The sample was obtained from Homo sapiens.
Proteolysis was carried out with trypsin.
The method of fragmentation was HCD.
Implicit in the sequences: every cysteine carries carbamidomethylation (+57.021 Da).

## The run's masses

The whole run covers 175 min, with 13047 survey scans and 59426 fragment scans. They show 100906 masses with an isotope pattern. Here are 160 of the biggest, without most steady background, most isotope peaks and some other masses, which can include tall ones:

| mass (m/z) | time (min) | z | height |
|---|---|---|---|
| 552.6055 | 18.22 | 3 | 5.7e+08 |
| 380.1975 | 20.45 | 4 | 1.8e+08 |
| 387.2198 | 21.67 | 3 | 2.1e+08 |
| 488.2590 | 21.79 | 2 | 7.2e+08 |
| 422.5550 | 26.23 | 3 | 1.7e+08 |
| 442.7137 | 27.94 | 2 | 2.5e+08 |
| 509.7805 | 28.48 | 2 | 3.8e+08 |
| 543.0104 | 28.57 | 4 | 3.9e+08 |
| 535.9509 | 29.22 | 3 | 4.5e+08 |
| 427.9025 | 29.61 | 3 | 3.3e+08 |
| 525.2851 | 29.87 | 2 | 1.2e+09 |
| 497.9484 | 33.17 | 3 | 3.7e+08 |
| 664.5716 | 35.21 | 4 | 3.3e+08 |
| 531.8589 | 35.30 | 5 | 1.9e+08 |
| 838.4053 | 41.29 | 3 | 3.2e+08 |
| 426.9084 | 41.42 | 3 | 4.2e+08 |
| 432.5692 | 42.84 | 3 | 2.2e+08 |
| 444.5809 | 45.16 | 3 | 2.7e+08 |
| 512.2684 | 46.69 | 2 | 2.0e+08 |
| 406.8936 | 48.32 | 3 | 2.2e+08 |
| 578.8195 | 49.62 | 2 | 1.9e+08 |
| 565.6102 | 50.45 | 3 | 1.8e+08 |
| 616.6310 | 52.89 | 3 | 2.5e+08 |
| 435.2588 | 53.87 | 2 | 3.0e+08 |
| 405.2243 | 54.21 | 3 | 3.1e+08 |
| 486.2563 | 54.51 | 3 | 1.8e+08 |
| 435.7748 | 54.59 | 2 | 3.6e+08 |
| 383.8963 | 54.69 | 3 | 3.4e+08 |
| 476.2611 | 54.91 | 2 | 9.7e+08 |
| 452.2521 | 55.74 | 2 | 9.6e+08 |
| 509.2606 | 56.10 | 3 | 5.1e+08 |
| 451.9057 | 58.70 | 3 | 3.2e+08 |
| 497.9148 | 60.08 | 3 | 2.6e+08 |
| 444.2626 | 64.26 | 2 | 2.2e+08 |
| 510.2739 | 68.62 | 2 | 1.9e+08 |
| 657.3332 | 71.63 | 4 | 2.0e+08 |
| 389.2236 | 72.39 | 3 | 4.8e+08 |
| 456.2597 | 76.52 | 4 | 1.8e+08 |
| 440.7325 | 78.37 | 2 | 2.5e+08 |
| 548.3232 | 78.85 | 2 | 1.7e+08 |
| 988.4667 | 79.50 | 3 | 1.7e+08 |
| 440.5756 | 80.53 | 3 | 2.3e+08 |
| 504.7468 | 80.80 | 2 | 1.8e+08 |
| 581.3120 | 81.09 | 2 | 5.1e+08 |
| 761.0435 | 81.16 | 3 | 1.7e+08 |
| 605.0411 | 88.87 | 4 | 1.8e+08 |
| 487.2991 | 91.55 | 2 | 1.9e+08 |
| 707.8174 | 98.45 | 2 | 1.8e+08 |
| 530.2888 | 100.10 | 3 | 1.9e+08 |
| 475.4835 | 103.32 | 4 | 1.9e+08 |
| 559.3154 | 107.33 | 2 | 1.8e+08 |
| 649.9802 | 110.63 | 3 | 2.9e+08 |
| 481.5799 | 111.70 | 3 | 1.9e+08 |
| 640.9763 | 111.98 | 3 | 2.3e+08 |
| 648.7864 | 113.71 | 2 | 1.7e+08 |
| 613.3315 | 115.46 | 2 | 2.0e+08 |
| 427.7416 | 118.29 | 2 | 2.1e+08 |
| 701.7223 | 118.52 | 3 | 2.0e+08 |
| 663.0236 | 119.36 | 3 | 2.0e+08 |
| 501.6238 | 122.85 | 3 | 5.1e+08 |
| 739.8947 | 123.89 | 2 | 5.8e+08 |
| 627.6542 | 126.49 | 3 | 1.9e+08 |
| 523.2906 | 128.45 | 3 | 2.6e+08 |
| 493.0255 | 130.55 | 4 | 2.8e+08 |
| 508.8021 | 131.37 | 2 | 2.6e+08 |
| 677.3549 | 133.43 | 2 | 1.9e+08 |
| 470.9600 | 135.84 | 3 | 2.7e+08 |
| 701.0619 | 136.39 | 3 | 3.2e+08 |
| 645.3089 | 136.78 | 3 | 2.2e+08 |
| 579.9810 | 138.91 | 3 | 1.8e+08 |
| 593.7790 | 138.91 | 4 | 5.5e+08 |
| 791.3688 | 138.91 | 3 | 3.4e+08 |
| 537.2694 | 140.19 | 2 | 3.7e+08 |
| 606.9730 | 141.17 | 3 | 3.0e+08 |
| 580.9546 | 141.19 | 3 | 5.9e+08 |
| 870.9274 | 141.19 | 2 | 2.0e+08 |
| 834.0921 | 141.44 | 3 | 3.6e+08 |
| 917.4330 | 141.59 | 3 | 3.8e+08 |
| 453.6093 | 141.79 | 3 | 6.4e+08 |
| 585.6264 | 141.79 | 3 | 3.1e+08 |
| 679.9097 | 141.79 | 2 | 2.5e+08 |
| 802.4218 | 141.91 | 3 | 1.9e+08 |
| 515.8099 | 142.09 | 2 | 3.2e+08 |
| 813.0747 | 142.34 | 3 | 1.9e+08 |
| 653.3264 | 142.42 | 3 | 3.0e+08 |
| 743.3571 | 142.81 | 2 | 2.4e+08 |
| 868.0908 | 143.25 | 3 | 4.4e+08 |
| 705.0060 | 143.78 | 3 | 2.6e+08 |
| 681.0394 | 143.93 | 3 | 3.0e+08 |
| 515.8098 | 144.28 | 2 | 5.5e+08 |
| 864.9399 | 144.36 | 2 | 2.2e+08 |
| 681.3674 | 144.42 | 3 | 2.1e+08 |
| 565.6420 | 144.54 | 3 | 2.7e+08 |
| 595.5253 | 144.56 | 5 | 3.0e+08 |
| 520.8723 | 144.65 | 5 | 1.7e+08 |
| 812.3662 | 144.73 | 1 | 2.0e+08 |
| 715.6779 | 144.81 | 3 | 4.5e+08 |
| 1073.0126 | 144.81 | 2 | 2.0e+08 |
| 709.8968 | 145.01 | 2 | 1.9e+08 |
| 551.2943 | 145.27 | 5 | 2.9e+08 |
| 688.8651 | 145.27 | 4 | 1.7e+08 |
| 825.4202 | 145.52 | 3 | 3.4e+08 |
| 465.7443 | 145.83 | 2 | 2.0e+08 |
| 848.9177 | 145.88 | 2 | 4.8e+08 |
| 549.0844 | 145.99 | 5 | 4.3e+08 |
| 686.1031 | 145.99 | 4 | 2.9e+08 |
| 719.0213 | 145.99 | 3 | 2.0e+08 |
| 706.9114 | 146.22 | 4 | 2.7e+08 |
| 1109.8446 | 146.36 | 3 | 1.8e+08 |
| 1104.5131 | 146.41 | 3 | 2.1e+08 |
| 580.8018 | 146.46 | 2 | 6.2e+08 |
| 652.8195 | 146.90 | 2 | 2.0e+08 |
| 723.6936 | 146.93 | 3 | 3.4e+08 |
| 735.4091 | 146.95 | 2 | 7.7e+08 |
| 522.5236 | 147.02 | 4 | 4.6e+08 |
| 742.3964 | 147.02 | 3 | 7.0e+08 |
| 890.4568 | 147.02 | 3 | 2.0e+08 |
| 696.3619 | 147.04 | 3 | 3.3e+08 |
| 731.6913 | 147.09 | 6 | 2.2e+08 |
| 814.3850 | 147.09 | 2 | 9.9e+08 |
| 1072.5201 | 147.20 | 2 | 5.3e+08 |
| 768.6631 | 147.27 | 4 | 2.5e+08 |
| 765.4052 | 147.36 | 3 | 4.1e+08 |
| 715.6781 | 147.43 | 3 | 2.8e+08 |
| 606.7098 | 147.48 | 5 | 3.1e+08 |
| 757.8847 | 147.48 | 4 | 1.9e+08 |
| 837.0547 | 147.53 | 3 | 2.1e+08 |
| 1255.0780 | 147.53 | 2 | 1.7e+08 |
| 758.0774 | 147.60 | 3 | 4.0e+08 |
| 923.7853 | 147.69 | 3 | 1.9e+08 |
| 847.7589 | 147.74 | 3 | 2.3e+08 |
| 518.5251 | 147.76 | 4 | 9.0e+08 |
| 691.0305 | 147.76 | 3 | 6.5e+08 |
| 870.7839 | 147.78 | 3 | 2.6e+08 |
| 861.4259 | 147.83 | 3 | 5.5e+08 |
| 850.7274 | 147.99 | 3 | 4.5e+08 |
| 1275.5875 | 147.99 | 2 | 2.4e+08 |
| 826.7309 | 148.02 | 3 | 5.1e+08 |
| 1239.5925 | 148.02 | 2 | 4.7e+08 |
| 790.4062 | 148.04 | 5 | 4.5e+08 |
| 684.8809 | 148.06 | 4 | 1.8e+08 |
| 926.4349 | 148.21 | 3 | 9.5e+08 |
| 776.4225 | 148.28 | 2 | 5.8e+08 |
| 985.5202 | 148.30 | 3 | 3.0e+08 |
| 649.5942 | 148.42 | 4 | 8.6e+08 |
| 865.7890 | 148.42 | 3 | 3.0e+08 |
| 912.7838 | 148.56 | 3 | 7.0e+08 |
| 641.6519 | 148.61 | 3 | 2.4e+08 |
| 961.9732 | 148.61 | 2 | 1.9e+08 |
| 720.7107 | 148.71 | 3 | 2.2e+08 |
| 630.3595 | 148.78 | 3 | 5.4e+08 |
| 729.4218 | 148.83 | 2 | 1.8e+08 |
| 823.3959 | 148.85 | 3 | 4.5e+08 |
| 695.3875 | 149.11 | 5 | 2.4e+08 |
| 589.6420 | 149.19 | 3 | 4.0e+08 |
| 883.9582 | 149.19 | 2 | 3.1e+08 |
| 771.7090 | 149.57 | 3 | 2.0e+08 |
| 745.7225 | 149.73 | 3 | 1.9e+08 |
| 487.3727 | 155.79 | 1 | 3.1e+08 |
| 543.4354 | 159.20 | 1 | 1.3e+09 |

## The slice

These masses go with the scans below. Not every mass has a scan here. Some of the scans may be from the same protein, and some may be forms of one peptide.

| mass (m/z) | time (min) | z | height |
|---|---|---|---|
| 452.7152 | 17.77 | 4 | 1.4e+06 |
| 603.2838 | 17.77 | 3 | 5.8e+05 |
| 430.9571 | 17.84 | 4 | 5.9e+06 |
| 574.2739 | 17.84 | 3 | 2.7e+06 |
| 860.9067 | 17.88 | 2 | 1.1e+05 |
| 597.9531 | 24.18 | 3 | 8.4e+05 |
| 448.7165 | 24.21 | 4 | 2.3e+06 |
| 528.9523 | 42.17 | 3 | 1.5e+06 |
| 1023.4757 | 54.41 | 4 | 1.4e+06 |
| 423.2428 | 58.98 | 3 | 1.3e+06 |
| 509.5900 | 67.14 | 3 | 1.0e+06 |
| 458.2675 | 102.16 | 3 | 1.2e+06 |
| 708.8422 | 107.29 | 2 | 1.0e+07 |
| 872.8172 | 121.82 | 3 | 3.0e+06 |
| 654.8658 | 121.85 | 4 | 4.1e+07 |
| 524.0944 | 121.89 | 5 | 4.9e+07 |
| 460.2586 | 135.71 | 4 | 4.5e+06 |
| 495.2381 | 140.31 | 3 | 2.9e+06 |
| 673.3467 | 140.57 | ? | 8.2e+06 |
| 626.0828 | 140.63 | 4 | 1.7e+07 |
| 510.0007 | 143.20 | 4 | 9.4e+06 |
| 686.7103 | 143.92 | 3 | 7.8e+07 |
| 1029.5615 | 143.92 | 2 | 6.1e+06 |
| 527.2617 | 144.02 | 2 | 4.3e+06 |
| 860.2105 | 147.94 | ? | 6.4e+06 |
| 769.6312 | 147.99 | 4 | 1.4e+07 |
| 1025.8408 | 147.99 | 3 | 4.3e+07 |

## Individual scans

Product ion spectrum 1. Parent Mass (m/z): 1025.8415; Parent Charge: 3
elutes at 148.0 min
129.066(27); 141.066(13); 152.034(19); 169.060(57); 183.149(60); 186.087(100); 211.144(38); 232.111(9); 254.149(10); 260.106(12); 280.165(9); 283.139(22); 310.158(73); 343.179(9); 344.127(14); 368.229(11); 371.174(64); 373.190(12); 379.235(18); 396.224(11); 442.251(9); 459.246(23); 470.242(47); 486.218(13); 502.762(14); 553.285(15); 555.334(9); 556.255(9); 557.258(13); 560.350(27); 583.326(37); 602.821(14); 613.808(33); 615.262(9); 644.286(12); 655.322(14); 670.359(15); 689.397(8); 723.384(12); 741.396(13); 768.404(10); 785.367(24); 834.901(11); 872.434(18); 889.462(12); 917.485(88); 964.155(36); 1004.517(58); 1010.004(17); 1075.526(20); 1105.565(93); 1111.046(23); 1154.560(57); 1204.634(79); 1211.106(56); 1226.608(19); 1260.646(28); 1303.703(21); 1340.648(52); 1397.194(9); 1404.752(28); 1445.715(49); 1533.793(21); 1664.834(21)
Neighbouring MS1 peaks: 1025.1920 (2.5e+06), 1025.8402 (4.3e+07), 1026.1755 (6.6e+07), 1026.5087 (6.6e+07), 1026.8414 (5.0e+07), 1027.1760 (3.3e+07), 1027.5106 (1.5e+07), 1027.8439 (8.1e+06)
Assignment: GQPLCVLSAMK[Biotin]METVVTSPMEGTVRK - highly likely, 90%
Peaks accounted for:
186.09	b2
1105.57	y10
917.49	y8
1204.63	y11
371.17	PLC internal
183.15	PL-CO internal
1004.52	y9
169.06	b2-NH3
1154.56	y19 2+
1211.11	y20 2+
1340.65	y22 2+
1445.72	y24 2+
470.24	PLCV internal
211.14	PL internal
583.33	PLCVL internal
964.16	y24 3+
1260.65	y21 2+
1404.75	y13
560.35	y5
459.25	y8 2+
1111.05	y18 2+
283.14	b3
1303.70	y12
1664.83	y15
1533.79	y14
1075.53	y17 2+
1010.00	y16 2+
553.29	y10 2+
670.36	PLCVLS internal
502.76	y9 2+
655.32	b6
602.82	y11 2+
557.26	AMK[Biotin] internal
486.22	MK[Biotin] internal
373.19	LCV internal
644.29	SAMK[Biotin] internal
260.11	CV internal
396.22	b4
368.23	a4
768.40	b7
556.26	b5
1397.19	y23 2+
232.11	CV-CO internal
615.26	K[Biotin]ME internal
689.40	y6

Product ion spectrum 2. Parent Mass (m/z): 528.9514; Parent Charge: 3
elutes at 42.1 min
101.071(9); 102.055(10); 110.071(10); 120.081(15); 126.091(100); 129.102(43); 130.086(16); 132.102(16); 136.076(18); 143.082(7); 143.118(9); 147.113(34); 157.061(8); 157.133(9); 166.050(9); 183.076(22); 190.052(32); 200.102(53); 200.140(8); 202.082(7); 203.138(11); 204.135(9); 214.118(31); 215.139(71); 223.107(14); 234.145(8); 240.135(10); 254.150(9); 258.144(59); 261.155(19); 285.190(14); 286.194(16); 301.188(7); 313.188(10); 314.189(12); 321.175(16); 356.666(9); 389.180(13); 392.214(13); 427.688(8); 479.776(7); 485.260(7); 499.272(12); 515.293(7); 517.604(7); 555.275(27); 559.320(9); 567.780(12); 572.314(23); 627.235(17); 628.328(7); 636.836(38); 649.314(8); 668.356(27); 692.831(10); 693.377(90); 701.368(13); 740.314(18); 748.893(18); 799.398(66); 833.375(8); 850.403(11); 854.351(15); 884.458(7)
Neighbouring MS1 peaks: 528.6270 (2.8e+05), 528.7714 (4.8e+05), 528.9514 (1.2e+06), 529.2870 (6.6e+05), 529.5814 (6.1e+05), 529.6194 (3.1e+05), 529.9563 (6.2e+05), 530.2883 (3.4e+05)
Assignment: AQLENASRVNIQGGK - almost certain, 99%
Peaks accounted for:
693.38	y13 2+
200.10	b2
129.10	y1-H2O
636.84	y12 2+
147.11	y1
572.31	y11 2+
183.08	b2-NH3
261.16	y3
748.89	y14-NH3 2+
130.09	y1-NH3
285.19	a3
102.06	Imm-E
313.19	b3
101.07	Imm-Q
204.14	y2
515.29	y10 2+
479.78	y9 2+
485.26	b9 2+
628.33	y12-NH3 2+

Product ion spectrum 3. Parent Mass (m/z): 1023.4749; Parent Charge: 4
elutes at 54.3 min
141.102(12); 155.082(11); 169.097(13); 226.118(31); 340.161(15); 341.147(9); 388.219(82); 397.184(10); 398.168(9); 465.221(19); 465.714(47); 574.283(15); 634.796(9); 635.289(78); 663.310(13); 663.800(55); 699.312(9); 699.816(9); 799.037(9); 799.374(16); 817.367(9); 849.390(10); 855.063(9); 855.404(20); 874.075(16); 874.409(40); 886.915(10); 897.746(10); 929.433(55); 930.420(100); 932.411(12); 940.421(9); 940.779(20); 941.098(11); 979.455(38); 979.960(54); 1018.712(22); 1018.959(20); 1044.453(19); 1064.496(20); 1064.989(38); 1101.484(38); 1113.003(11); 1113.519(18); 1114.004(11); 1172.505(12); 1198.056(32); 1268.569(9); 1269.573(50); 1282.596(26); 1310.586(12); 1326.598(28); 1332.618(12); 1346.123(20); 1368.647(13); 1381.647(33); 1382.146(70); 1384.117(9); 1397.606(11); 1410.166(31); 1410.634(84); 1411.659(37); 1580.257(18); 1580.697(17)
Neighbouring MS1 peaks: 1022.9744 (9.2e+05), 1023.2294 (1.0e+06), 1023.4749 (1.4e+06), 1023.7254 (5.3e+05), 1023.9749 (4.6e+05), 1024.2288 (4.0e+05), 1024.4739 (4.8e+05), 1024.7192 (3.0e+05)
Assignment: unknown

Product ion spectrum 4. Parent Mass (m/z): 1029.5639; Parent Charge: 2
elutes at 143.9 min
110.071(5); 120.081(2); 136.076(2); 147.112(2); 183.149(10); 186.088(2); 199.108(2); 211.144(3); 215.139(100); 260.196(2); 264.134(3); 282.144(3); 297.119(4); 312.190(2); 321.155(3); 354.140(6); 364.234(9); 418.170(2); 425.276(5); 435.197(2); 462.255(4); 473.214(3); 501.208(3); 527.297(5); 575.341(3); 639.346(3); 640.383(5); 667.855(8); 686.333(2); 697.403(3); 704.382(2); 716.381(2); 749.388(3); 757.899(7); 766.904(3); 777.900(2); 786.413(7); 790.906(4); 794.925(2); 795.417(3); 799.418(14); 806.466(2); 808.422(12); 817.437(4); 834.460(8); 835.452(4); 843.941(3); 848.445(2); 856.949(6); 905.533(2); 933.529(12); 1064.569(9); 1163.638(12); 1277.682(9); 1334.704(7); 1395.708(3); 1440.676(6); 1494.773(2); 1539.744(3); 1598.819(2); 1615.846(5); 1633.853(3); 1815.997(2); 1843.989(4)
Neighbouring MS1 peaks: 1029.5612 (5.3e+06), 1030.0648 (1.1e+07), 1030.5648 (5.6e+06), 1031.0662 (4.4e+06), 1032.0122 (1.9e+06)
Assignment: LLHYLGHVMVNGPTTPIPV - almost certain, 99%
Peaks accounted for:
215.14	y2
808.42	b15-H2O 2+
1163.64	b10
933.53	b8
183.15	PI-CO internal
364.23	b3
1277.68	b11
1064.57	b9
667.86	b12 2+
834.46	b7
757.90	b14-H2O 2+
1334.70	b12
856.95	b16-H2O 2+
110.07	Imm-H
640.38	b5
425.28	y4
1615.85	b15-H2O
527.30	b4
1843.99	b17
817.44	b15 2+
211.14	PI internal
639.35	b11 2+
766.90	b14 2+
1633.85	b15
697.40	b6
806.47	a7
136.08	Imm-Y
905.53	a8
716.38	b13 2+
1816.00	a17
312.19	TPI internal
199.11	PT internal

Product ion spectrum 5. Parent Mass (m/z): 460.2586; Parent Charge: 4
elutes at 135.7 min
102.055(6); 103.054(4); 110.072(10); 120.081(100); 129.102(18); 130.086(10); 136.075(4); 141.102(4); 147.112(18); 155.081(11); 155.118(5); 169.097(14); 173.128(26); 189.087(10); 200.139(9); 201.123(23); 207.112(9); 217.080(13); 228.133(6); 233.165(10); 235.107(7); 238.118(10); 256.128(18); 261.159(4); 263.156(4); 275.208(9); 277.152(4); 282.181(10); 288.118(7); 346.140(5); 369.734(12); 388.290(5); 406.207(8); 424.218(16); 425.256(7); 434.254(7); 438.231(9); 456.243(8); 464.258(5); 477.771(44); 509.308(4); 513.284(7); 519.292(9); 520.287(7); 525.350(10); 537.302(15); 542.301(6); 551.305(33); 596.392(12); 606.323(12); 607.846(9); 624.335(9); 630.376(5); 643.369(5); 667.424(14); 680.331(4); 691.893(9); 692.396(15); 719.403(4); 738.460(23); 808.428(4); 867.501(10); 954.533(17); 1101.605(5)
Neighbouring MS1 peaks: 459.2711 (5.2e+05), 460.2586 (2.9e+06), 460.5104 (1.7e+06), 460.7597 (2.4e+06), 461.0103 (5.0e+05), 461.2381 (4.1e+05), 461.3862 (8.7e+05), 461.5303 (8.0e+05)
Assignment: LSPGTPALFSEAAAHLKK - almost certain, 99%
Peaks accounted for:
120.08	Imm-F
477.77	y9 2+
551.31	y10 2+
173.13	a2
201.12	b2
738.46	y7
256.13	PGT internal
147.11	y1
129.10	y1-H2O
954.53	y9
424.22	PGTPA internal
537.30	PGTPAL internal
169.10	PA internal
667.42	y6
217.08	SE internal
369.73	y7 2+
606.32	b7-H2O
596.39	y5
155.08	PG internal
238.12	PGT-H2O internal
130.09	y1-NH3
189.09	SE-CO internal
525.35	y4
867.50	y8
233.17	LF-CO internal
282.18	PAL internal
110.07	Imm-H
607.85	y11 2+
207.11	FS-CO internal
275.21	y2
624.34	b7
438.23	b5-H2O
691.89	y13 2+
456.24	b5
235.11	FS internal
434.25	y8 2+
288.12	SEA internal
542.30	y10-H2O 2+
102.06	Imm-E
1101.61	y10
643.37	y12 2+
388.29	y3
141.10	PA-CO internal
261.16	LF internal
719.40	b8-H2O

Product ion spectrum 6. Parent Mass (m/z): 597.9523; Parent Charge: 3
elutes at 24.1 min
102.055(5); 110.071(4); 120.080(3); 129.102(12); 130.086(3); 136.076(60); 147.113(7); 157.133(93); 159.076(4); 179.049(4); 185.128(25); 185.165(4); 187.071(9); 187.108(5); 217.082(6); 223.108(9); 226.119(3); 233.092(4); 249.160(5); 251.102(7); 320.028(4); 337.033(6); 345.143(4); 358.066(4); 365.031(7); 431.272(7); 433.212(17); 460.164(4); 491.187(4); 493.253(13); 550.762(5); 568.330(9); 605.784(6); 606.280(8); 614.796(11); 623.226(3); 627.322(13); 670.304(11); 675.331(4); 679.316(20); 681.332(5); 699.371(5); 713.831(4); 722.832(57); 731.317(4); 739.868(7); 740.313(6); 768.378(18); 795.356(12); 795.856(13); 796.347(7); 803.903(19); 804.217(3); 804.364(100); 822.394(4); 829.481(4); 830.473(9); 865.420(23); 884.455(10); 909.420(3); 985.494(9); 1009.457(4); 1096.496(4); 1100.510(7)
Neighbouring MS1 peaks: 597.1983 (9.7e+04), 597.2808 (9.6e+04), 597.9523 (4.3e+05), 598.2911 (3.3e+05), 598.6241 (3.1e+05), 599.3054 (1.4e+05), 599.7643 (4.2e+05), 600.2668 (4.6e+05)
Assignment: AIYSEQDTGQMHRQK - almost certain, 99%
Peaks accounted for:
804.36	y13 2+
157.13	a2
136.08	Imm-Y
722.83	y12 2+
185.13	b2
679.32	y11 2+
795.86	y13-NH3 2+
493.25	y8 2+
795.36	y13-H2O 2+
129.10	y1-H2O
614.80	y10 2+
884.46	y7
568.33	y4
985.49	y8
223.11	YS-CO internal
606.28	y10-NH3 2+
251.10	YS internal
431.27	y3
147.11	y1
605.78	y10-H2O 2+
217.08	SE internal
550.76	y9 2+
699.37	y5
102.06	Imm-E
110.07	Imm-H
713.83	y12-H2O 2+
233.09	YS-H2O internal
159.08	TG internal
460.16	SEQD internal
130.09	y1-NH3

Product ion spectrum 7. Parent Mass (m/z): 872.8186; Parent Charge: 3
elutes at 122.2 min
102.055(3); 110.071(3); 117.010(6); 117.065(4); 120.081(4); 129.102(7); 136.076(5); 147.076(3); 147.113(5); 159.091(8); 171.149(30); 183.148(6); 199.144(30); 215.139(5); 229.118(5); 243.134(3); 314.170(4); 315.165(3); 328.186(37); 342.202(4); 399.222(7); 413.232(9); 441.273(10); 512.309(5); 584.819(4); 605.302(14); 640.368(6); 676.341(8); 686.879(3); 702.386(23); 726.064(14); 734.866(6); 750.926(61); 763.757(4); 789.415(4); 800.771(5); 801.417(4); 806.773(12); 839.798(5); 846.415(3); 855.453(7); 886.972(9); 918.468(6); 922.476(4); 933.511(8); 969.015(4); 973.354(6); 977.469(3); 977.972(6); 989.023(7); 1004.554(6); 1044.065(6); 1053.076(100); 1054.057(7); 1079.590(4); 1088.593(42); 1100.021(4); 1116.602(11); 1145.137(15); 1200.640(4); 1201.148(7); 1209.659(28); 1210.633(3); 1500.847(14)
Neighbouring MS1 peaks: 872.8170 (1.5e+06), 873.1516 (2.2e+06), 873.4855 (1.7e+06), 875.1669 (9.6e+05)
Assignment: VVEIAPAAHLDPQLRTRLTSDSVK - highly likely, 90%
Peaks accounted for:
1053.08	y19 2+
750.93	y13 2+
1088.59	y20 2+
328.19	b3
199.14	b2
171.15	a2
1209.66	y22 2+
1145.14	y21 2+
1500.85	y13
605.30	PAAHLD internal
806.77	y22 3+
1116.60	b11
441.27	b4
933.51	y16 2+
1201.15	y22-NH3 2+
129.10	y1-H2O
1004.55	y18 2+
1044.07	y19-H2O 2+
229.12	VE internal
147.11	y1
512.31	b5
839.80	y23 3+
215.14	LT internal
314.17	EIA internal
342.20	VEI internal
1200.64	y22-H2O 2+
1079.59	y20-H2O 2+
763.76	y21 3+
102.06	Imm-E
110.07	Imm-H
243.13	EI internal

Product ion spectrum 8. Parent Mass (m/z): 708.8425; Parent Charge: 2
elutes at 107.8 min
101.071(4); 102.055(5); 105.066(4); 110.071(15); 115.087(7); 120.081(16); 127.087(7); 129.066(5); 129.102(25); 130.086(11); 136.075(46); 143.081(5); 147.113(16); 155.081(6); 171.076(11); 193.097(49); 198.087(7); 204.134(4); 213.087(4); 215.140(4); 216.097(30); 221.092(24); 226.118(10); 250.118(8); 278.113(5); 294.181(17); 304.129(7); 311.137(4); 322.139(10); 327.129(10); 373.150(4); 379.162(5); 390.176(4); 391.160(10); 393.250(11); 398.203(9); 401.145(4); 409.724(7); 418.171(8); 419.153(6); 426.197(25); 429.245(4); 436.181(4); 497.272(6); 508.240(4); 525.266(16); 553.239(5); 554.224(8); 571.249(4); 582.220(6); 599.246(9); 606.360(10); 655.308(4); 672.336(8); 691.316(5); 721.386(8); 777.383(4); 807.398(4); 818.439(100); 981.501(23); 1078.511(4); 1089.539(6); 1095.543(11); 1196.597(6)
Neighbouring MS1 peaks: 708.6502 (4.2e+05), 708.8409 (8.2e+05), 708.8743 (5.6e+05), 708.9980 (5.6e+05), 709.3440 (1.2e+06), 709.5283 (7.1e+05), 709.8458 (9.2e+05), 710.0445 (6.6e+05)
Assignment: GYTNYPDNVVFK - almost certain, 99%
Peaks accounted for:
818.44	y7
193.10	a2
136.08	Imm-Y
216.10	TN internal
129.10	y1-H2O
426.20	PDNV internal
221.09	b2
981.50	y8
294.18	y2
525.27	PDNVV internal
147.11	y1
120.08	Imm-F
393.25	y3
130.09	y1-NH3
1095.54	y9
322.14	b3
327.13	PDN internal
606.36	y5
599.25	b5
721.39	y6
672.34	PDNVVF internal
418.17	b4-H2O
250.12	NY-CO internal
304.13	b3-H2O
198.09	TN-H2O internal
409.72	y7 2+
582.22	b5-NH3
419.15	b4-NH3
1196.60	y10
379.16	YTN internal
278.11	NY internal
436.18	b4
213.09	PD internal
571.25	a5
1078.51	y9-NH3

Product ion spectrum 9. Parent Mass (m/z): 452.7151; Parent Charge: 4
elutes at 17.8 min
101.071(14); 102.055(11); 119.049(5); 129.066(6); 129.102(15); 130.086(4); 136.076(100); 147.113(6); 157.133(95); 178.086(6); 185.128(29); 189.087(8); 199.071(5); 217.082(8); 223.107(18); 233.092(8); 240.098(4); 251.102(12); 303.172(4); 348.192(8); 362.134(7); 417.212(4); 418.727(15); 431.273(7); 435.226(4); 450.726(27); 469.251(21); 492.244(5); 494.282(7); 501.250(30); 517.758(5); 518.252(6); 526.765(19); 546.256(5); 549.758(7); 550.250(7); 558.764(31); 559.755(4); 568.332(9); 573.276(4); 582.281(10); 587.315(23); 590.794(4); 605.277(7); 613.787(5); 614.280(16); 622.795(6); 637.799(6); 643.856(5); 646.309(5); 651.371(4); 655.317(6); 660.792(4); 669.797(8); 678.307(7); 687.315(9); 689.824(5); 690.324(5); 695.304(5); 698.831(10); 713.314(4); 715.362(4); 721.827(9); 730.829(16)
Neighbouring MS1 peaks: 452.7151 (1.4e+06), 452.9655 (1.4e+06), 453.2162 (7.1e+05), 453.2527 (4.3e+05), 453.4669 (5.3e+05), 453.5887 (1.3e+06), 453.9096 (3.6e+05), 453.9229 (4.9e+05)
Relative to scan 6, this peptide measures about 16.00 Da heavier. Shared peaks include scan 6's b2, y1, y3 and y4. Shifted by that mass, divided by the ion's charge: that scan's y5 to 715.36, y8 2+ to 501.25, y9 2+ to 558.76, y10 2+ to 622.80, y11 2+ to 687.32.
Assignment: AIYSEQDTGQM[Oxidation]HRQK - almost certain, 99%
Peaks accounted for:
136.08	Imm-Y
157.13	a2
558.76	y9 2+
501.25	y8 2+
185.13	b2
450.73	y7 2+
469.25	y8-CH4SO 2+
526.77	y9-CH4SO 2+
223.11	YS-CO internal
614.28	y10-NH3 2+
730.83	y12 2+
418.73	y7-CH4SO 2+
129.10	y1-H2O
101.07	Imm-Q
251.10	YS internal
102.06	Imm-E
698.83	y12-CH4SO 2+
721.83	y12-H2O 2+
687.32	y11 2+
568.33	y4
233.09	YS-H2O internal
217.08	SE internal
189.09	SE-CO internal
348.19	b3
431.27	y3
549.76	y9-H2O 2+
678.31	y11-H2O 2+
550.25	y9-NH3 2+
147.11	y1
622.80	y10 2+
655.32	y11-CH4SO 2+
613.79	y10-H2O 2+
492.24	y8-H2O 2+
546.26	b5-H2O
199.07	SE-H2O internal
130.09	y1-NH3
435.23	b4
651.37	y5-CH4SO
715.36	y5
590.79	y10-CH4SO 2+
417.21	b4-H2O

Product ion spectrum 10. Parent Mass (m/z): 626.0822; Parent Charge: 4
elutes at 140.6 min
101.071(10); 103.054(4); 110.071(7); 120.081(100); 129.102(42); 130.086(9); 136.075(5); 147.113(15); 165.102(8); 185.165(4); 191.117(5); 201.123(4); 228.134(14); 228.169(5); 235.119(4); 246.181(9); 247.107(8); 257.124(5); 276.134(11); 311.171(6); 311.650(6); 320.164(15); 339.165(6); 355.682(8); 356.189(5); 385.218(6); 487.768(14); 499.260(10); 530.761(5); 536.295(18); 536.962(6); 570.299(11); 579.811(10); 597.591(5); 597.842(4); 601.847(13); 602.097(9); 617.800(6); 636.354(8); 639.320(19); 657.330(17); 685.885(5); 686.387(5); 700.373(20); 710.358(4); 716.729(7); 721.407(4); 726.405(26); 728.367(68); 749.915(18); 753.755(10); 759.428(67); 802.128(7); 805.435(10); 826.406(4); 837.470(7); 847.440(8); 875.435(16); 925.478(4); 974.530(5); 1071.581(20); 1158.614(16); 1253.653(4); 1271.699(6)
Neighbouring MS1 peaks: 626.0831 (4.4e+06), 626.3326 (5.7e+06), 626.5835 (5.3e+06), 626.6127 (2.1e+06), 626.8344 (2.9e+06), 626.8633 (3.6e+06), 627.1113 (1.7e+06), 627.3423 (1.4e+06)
Assignment: RLDNASAFQGAVISPHYDSLLVK - almost certain, 99%
Peaks accounted for:
120.08	Imm-F
728.37	b7
129.10	y1-H2O
700.37	a7
1071.58	y9
639.32	b6-H2O
749.92	y14 2+
536.30	y9 2+
657.33	b6
1158.61	y10
875.44	b8
320.16	b6-H2O 2+
147.11	y1
487.77	y8 2+
228.13	GAV internal
276.13	FQ internal
570.30	b5
805.44	y15-NH3 2+
499.26	b4
579.81	y10 2+
101.07	Imm-Q
246.18	y2
130.09	y1-NH3
847.44	a8
636.35	y11 2+
355.68	b7-H2O 2+
110.07	Imm-H
837.47	y7
385.22	b3
1271.70	y11
228.17	y2-H2O
974.53	y8
136.08	Imm-Y
530.76	b10 2+
257.12	QGA internal
686.39	y12 2+ isotope
685.89	y12 2+
235.12	PH internal
710.36	b7-H2O
721.41	y13 2+
201.12	IS internal

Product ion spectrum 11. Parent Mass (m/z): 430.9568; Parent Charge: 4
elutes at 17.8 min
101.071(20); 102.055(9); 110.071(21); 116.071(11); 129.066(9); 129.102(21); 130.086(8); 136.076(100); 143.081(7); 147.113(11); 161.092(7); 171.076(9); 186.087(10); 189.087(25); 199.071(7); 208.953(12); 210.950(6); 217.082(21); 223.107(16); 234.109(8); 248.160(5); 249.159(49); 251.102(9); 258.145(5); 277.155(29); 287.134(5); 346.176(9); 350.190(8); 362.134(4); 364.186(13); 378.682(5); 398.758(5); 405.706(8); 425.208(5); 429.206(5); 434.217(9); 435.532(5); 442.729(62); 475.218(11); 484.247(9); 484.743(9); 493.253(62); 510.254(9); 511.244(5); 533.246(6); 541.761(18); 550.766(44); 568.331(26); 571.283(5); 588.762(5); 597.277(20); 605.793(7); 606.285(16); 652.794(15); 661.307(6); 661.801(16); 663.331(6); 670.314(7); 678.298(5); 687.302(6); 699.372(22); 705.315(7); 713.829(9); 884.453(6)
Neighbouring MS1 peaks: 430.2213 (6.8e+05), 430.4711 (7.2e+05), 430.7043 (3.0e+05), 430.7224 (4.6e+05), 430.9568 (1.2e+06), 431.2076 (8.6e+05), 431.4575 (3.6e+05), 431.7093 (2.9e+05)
Against scan 6, this peptide measures about 71.04 Da lighter. The peaks in common include that scan's y1, y4, y5, y7, y8 2+ and y9 2+.
Assignment: IYSEQDTGQMHRQK - almost certain, 99%
Peaks accounted for:
136.08	Imm-Y
442.73	y7 2+
493.25	y8 2+
249.16	a2
550.77	y9 2+
277.16	b2
568.33	y4
189.09	SE-CO internal
699.37	y5
129.10	y1-H2O
110.07	Imm-H
217.08	SE internal
101.07	Imm-Q
541.76	y9-H2O 2+
606.29	y10-NH3 2+
223.11	YS-CO internal
364.19	b3
475.22	b4-H2O
147.11	y1
186.09	GQ internal
434.22	y7-NH3 2+
102.06	Imm-E
484.74	y8-NH3 2+
484.25	y8-H2O 2+
713.83	y12-H2O 2+
346.18	b3-H2O
251.10	YS internal
405.71	y6-NH3 2+
130.09	y1-NH3
350.19	y5 2+
199.07	SE-H2O internal
605.79	y10-H2O 2+
670.31	y11-H2O 2+
884.45	y7
287.13	TGQ internal
258.15	y2-NH3
425.21	MHR internal

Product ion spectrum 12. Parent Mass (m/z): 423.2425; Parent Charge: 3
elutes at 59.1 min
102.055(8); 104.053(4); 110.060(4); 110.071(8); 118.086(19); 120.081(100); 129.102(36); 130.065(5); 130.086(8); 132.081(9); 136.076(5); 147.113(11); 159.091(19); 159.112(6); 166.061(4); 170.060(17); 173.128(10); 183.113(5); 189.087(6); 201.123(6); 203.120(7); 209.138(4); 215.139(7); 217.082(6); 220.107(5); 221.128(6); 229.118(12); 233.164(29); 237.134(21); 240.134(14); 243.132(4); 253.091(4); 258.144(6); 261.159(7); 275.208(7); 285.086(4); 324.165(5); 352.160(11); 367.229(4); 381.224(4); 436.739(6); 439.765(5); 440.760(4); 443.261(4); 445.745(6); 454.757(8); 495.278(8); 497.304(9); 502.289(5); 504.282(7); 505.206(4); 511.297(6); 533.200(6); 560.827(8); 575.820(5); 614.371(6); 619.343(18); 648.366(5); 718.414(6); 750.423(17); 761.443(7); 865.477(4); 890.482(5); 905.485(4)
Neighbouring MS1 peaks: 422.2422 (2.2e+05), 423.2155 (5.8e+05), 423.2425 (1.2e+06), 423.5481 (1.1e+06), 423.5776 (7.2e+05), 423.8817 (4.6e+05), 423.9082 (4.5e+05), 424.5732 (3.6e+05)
Assignment: FIEKPRHIEV - almost certain, 99%
Peaks accounted for:
120.08	Imm-F
233.16	a2
118.09	y1
750.42	y6
240.13	y4-H2O 2+
229.12	y2-H2O
454.76	b7 2+
102.06	Imm-E
110.07	Imm-H
560.83	y9 2+
495.28	y8-H2O 2+
504.28	y8 2+
261.16	b2
215.14	IE-CO internal
445.75	b7-H2O 2+
511.30	b8 2+
258.14	EK internal
502.29	b8-H2O 2+
439.77	y7 2+
575.82	b9 2+
243.13	IE internal

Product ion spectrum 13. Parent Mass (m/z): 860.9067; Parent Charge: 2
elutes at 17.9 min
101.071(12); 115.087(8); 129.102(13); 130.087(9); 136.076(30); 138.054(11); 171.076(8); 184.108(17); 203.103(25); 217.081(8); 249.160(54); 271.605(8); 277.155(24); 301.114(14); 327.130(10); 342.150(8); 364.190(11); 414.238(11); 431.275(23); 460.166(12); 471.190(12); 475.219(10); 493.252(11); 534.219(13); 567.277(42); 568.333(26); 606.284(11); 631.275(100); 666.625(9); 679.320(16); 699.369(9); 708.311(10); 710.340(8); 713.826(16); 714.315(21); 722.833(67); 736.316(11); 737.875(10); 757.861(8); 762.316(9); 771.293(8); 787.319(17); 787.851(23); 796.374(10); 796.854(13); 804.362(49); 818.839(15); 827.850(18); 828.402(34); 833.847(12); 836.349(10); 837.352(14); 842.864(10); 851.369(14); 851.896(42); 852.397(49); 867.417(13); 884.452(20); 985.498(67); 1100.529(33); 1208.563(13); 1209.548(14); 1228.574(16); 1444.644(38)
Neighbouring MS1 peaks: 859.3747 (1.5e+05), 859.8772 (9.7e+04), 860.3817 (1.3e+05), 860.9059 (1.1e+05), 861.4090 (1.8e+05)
Same neutral mass as scan 11, at another charge and at about the same time. Recurring here: that scan's b2, b3, y4, y5, y7 and y8 2+.
Assignment: IYSEQDTGQMHRQK - almost certain, 99%
Peaks accounted for:
722.83	y12 2+
985.50	y8
249.16	a2
852.40	parent-NH3 2+
804.36	y13 2+
851.90	parent-H2O 2+
1444.64	y12
1100.53	y9
136.08	Imm-Y
568.33	y4
277.16	b2
787.85	b13 2+
431.28	y3
714.32	y12-NH3 2+
884.45	y7
1228.57	y10
713.83	y12-H2O 2+
679.32	y11 2+
837.35	b7
129.10	y1-H2O
867.42	y7-NH3
460.17	SEQD internal
101.07	Imm-Q
493.25	y8 2+
606.28	y10-NH3 2+
414.24	y3-NH3
364.19	b3
736.32	b6
475.22	b4-H2O
699.37	y5
130.09	y1-NH3
217.08	SE internal

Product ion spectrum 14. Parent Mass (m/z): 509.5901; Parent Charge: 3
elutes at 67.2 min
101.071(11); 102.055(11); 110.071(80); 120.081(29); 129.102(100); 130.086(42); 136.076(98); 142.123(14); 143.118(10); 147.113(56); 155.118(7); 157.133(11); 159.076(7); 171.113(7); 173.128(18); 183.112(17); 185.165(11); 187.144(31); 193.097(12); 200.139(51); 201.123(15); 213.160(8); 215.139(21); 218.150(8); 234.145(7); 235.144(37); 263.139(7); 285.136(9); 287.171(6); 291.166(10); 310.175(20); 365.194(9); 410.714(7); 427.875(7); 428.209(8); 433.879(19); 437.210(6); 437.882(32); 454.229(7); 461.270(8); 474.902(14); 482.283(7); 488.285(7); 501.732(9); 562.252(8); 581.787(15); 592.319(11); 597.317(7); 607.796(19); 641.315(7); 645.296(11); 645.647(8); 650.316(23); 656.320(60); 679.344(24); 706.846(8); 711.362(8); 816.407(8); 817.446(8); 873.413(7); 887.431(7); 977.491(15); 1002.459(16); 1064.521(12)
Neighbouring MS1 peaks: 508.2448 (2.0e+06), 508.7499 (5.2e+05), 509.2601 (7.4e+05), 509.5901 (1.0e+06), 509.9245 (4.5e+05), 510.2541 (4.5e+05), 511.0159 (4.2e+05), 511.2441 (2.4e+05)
Assignment: NLHFQAHSMGLGSK - almost certain, 99%
Peaks accounted for:
129.10	y1-H2O
110.07	Imm-H
147.11	y1
200.14	a2
130.09	y1-NH3
120.08	Imm-F
679.34	y7
650.32	y12 2+
433.88	y12 3+
581.79	y11 2+
101.07	Imm-Q
592.32	y6
291.17	y3
365.19	b3
461.27	y5
562.25	b10 2+
711.36	b6
816.41	y8
234.15	y2
887.43	y9
641.32	y12-H2O 2+

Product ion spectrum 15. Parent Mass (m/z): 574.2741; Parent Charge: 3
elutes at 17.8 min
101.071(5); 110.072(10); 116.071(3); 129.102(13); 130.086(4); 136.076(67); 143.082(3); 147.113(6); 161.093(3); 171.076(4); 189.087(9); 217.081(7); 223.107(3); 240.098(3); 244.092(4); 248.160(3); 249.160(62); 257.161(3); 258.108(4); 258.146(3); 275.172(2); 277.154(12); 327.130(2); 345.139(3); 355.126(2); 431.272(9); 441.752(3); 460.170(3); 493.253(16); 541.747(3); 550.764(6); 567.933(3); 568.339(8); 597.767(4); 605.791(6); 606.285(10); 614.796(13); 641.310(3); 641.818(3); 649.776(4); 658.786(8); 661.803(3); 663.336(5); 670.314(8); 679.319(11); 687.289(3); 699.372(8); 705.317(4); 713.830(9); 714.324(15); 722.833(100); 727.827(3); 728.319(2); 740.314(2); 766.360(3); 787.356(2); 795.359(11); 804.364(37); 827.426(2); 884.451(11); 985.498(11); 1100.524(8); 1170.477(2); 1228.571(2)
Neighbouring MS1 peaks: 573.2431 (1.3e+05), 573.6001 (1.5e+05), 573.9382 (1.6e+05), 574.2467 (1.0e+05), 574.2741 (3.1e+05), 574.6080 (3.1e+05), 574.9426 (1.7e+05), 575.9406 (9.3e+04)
The same neutral mass as scan 13, at another charge and at about the same time. Recurring here: that scan's y5, y7, y8, y8 2+, y9, y11 2+, y12 2+ and y13 2+.
Assignment: IYSEQDTGQMHRQK - almost certain, 99%
Peaks accounted for:
722.83	y12 2+
136.08	Imm-Y
249.16	a2
804.36	y13 2+
493.25	y8 2+
714.32	y12-NH3 2+
129.10	y1-H2O
614.80	y10 2+
277.15	b2
884.45	y7
795.36	y13-H2O 2+
679.32	y11 2+
985.50	y8
110.07	Imm-H
606.29	y10-NH3 2+
189.09	SE-CO internal
713.83	y12-H2O 2+
431.27	y3
670.31	y11-H2O 2+
699.37	y5
1100.52	y9
217.08	SE internal
550.76	y9 2+
605.79	y10-H2O 2+
147.11	y1
101.07	Imm-Q
258.11	EQ internal
244.09	QD internal
130.09	y1-NH3
345.14	SEQ internal
460.17	SEQD internal
240.10	EQ-H2O internal
258.15	y2-NH3
257.16	y2-H2O
275.17	y2
827.43	y6
327.13	SEQ-H2O internal

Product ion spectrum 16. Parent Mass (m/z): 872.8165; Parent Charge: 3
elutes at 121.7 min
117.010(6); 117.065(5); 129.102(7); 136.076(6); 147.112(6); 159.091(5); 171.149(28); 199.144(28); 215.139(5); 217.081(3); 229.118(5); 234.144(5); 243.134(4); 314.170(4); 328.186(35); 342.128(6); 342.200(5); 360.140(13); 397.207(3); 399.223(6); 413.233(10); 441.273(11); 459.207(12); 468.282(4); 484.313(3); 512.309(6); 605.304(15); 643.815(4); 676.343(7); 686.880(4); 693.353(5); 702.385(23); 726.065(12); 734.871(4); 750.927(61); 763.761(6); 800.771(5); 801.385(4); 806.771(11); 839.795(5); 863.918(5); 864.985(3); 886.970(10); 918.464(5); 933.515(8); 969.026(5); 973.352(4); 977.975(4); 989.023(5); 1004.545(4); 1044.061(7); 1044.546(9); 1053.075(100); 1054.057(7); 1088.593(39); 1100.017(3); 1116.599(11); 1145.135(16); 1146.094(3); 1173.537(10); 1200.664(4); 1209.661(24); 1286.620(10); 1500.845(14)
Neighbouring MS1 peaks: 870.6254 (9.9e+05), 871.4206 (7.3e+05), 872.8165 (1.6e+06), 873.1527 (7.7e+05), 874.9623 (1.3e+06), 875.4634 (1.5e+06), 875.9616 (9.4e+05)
Same precursor as scan 7. Recurring here: scan 7's y18 2+, y19 2+, y20 2+, y21 2+, y21 3+, y22 2+, y22 3+ and y23 3+.
Assignment: VVEIAPAAHLDPQLRTRLTSDSVK - highly likely, 90%
Peaks accounted for:
1053.08	y19 2+
750.93	y13 2+
1088.59	y20 2+
328.19	b3
171.15	a2
199.14	b2
1209.66	y22 2+
1145.14	y21 2+
605.30	PAAHLD internal
1500.85	y13
1116.60	b11
806.77	y22 3+
441.27	b4
933.52	y16 2+
1044.06	y19-H2O 2+
129.10	y1-H2O
147.11	y1
512.31	b5
763.76	y21 3+
215.14	LT internal
839.80	y23 3+
229.12	VE internal
342.20	VEI internal
969.03	y17 2+
1200.66	y22-H2O 2+
1004.55	y18 2+
243.13	EI internal
314.17	EIA internal
864.99	y15 2+
484.31	a5

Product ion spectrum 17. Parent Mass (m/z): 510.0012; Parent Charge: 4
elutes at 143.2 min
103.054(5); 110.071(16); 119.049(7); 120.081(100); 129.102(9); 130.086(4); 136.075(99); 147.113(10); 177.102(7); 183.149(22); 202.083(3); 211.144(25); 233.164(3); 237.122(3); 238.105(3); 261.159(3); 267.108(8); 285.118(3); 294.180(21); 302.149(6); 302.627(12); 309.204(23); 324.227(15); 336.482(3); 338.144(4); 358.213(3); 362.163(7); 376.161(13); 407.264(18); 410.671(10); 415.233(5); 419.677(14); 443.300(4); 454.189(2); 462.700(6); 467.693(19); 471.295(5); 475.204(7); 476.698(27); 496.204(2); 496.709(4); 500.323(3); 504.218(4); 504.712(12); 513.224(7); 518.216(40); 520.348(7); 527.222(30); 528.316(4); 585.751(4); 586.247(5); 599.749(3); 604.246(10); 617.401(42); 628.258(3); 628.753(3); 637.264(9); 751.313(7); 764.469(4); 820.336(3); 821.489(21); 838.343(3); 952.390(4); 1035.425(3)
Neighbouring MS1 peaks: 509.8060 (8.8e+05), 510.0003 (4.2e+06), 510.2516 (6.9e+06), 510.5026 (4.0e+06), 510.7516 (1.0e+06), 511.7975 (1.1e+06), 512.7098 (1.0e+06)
Assignment: HEAHEFSNTYGFPIIFK - almost certain, 99%
Peaks accounted for:
120.08	Imm-F
136.08	Imm-Y
617.40	y5
518.22	b9-H2O 2+
527.22	b9 2+
476.70	b8 2+
211.14	PI internal
309.20	y5 2+
183.15	PI-CO internal
821.49	y7
294.18	y2
467.69	b8-H2O 2+
407.26	y3
110.07	Imm-H
324.23	PII internal
419.68	b7 2+
376.16	b6 2+
302.63	b5 2+
410.67	b7-H2O 2+
604.25	b5
147.11	y1
129.10	y1-H2O
637.26	b11 2+
267.11	b2
520.35	y4
751.31	b6
475.20	b4
302.15	GFP internal
415.23	GFPI internal
471.30	FPII internal
130.09	y1-NH3
338.14	b3
952.39	b8
764.47	y6
838.34	b7
233.16	IF-CO internal
820.34	b7-H2O
1035.43	b9-H2O
202.08	SN internal
628.75	b11-NH3 2+
358.21	FPI internal
628.26	b11-H2O 2+
599.75	b10-H2O 2+
238.11	b4 2+
261.16	IF internal

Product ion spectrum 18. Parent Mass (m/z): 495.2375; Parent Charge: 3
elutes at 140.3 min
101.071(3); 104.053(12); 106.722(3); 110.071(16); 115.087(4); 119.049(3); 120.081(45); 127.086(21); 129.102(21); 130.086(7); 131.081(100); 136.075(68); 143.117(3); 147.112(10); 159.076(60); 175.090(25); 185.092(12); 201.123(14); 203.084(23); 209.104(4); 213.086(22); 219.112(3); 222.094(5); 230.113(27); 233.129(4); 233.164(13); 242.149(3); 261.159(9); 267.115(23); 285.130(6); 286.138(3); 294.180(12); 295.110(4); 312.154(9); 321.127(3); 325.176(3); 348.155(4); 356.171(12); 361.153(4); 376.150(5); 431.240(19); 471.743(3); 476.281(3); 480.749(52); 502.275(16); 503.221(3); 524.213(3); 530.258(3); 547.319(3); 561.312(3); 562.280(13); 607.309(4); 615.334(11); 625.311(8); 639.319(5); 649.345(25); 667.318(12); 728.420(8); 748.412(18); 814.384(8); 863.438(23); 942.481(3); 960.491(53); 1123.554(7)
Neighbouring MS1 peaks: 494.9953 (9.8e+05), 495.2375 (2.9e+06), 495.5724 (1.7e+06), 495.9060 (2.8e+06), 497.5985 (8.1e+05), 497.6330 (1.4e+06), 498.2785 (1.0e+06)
Assignment: SAAMYPDVFAHFK - almost certain, 99%
Peaks accounted for:
131.08	a2
136.08	Imm-Y
159.08	b2
960.49	y8
480.75	y8 2+
120.08	Imm-F
230.11	b3
649.35	y5
175.09	AM-CO internal
267.12	MY-CO internal
203.08	AM internal
863.44	y7
213.09	PD internal
129.10	y1-H2O
431.24	y3
748.41	y6
110.07	Imm-H
502.28	y4
562.28	y9 2+
667.32	PDVFAH internal
185.09	PD-CO internal
294.18	y2
356.17	FAH internal
104.05	Imm-M
147.11	y1
312.15	PDV internal
130.09	y1-NH3
1123.55	y9
376.15	YPD internal
361.15	b4
209.10	AH internal
295.11	MY internal
471.74	y8-H2O 2+
524.21	b5
530.26	PDVFA internal
219.11	FA internal
325.18	y5 2+
942.48	y8-H2O

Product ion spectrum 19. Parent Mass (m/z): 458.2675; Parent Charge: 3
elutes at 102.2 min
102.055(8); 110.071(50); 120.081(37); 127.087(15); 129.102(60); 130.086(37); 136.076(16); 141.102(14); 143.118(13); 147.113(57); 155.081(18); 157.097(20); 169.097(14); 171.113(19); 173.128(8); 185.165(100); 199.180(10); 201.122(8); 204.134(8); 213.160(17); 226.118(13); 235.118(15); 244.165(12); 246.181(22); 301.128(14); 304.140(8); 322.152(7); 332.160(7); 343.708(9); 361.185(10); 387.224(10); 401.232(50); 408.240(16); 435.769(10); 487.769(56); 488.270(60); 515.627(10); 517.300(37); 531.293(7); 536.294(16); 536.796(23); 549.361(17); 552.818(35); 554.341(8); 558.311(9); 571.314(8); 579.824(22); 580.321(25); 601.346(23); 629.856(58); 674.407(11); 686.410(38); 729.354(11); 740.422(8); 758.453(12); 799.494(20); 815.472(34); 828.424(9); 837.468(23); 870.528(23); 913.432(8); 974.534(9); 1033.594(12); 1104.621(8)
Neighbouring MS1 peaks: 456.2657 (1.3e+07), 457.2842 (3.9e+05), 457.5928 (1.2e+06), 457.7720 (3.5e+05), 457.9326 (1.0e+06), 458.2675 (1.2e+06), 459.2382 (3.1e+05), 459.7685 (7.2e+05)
Assignment: IGPAYALHFRVK via the M+1 peak - almost certain, 99%
Peaks accounted for:
129.10	y1-H2O
629.86	y11 2+
147.11	y1
110.07	Imm-H
401.23	y10 3+
686.41	y5
120.08	Imm-F
517.30	y8 2+
130.09	y1-NH3
552.82	y9 2+
870.53	y7
601.35	y10 2+
246.18	y2
799.49	y6
171.11	b2
136.08	Imm-Y
226.12	GPA internal
143.12	a2
1033.59	y8
435.77	y7 2+
343.71	y5 2+
1104.62	y9
332.16	PAY internal

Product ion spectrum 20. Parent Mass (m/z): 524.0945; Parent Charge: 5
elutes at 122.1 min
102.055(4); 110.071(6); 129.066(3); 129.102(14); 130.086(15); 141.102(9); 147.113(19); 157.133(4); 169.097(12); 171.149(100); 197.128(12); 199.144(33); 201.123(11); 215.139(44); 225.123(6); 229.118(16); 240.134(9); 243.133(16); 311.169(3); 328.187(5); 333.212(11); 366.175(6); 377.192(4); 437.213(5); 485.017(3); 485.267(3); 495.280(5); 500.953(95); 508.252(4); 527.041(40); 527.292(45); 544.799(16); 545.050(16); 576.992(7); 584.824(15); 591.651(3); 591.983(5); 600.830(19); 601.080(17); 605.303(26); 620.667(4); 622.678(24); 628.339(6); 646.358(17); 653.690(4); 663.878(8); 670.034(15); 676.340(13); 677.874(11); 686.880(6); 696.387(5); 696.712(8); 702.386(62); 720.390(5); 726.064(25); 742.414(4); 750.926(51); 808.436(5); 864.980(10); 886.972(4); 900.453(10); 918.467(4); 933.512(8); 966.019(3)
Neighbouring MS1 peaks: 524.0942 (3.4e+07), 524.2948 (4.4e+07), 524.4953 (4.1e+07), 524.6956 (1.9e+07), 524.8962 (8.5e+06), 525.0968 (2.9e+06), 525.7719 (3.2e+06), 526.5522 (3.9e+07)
The same neutral mass as scan 7, in a different charge state and at about the same time. The peaks in common include that scan's b2, b3, y1, y13 2+ and y16 2+.
Assignment: VVEIAPAAHLDPQLRTRLTSDSVK - almost certain, 99%
Peaks accounted for:
171.15	a2
500.95	y13 3+
702.39	y19 3+
750.93	y13 2+
215.14	LT internal
199.14	b2
605.30	PAAHLD internal
726.06	y20 3+
622.68	y16 3+
147.11	y1
646.36	y17 3+
243.13	EI internal
229.12	VE internal
670.03	y18 3+
130.09	y1-NH3
129.10	y1-H2O
197.13	LT-H2O internal
169.10	AP internal
333.21	y3
201.12	VE-CO internal
864.98	y15 2+
240.13	APA internal
141.10	AP-CO internal
933.51	y16 2+
576.99	y15 3+
110.07	Imm-H
366.18	HLD internal
225.12	EI-H2O internal
437.21	AHLD internal
328.19	b3
808.44	y14 2+
377.19	PAAH internal
742.41	y13-NH3 2+
102.06	Imm-E
311.17	APAA internal

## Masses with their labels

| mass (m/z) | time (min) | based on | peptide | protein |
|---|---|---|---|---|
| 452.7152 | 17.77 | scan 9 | AIYSEQDTGQM[Oxidation]HRQK | PC |
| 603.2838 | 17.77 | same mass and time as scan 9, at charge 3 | AIYSEQDTGQM[Oxidation]HRQK | PC |
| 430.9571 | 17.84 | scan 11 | IYSEQDTGQMHRQK | PC |
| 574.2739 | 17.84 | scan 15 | IYSEQDTGQMHRQK | PC |
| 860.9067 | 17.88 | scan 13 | IYSEQDTGQMHRQK | PC |
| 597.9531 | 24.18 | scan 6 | AIYSEQDTGQMHRQK | PC |
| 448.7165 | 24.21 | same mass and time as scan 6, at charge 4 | AIYSEQDTGQMHRQK | PC |
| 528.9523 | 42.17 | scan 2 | AQLENASRVNIQGGK | EPB41L4B |
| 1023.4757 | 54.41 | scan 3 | unassigned | - |
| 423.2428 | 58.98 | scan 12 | FIEKPRHIEV | PC |
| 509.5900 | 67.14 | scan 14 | NLHFQAHSMGLGSK | PC |
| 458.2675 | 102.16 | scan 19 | IGPAYALHFRVK via the M+1 peak | EPB41L4B |
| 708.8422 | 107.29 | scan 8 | GYTNYPDNVVFK | PC |
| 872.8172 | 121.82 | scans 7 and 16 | VVEIAPAAHLDPQLRTRLTSDSVK | PC |
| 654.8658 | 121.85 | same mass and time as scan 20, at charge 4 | VVEIAPAAHLDPQLRTRLTSDSVK | PC |
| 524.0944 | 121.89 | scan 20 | VVEIAPAAHLDPQLRTRLTSDSVK | PC |
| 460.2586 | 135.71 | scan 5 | LSPGTPALFSEAAAHLKK | EPB41L4B |
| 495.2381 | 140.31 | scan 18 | SAAMYPDVFAHFK | PC |
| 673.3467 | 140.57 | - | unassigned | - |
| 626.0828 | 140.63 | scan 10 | RLDNASAFQGAVISPHYDSLLVK | PC |
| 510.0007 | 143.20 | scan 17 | HEAHEFSNTYGFPIIFK | PC |
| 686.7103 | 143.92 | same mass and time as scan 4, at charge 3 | LLHYLGHVMVNGPTTPIPV | PC |
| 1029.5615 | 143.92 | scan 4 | LLHYLGHVMVNGPTTPIPV | PC |
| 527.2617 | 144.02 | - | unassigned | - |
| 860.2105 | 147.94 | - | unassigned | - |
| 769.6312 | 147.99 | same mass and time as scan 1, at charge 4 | GQPLCVLSAMK[Biotin]METVVTSPMEGTVRK | PC |
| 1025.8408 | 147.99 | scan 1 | GQPLCVLSAMK[Biotin]METVVTSPMEGTVRK | PC |

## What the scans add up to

- Scans 1, 4, 6, 7, 8, 9, 10, 11, 12, 13, 14, 15, 16, 17, 18 and 20: 11 peptides of Pyruvate carboxylase, mitochondrial (PC, P11498). These scans cover residues 65-79, 178-194, 238-247, 274-297, 406-428, 500-518, 650-661, 873-886, 1009-1021 and 1134-1159 of its 1178 residues.
- Scans 2, 5 and 19: 3 peptides of Band 4.1-like protein 4B (EPB41L4B, Q9H329). These scans cover residues 152-163, 546-563 and 615-629 of its 900 residues.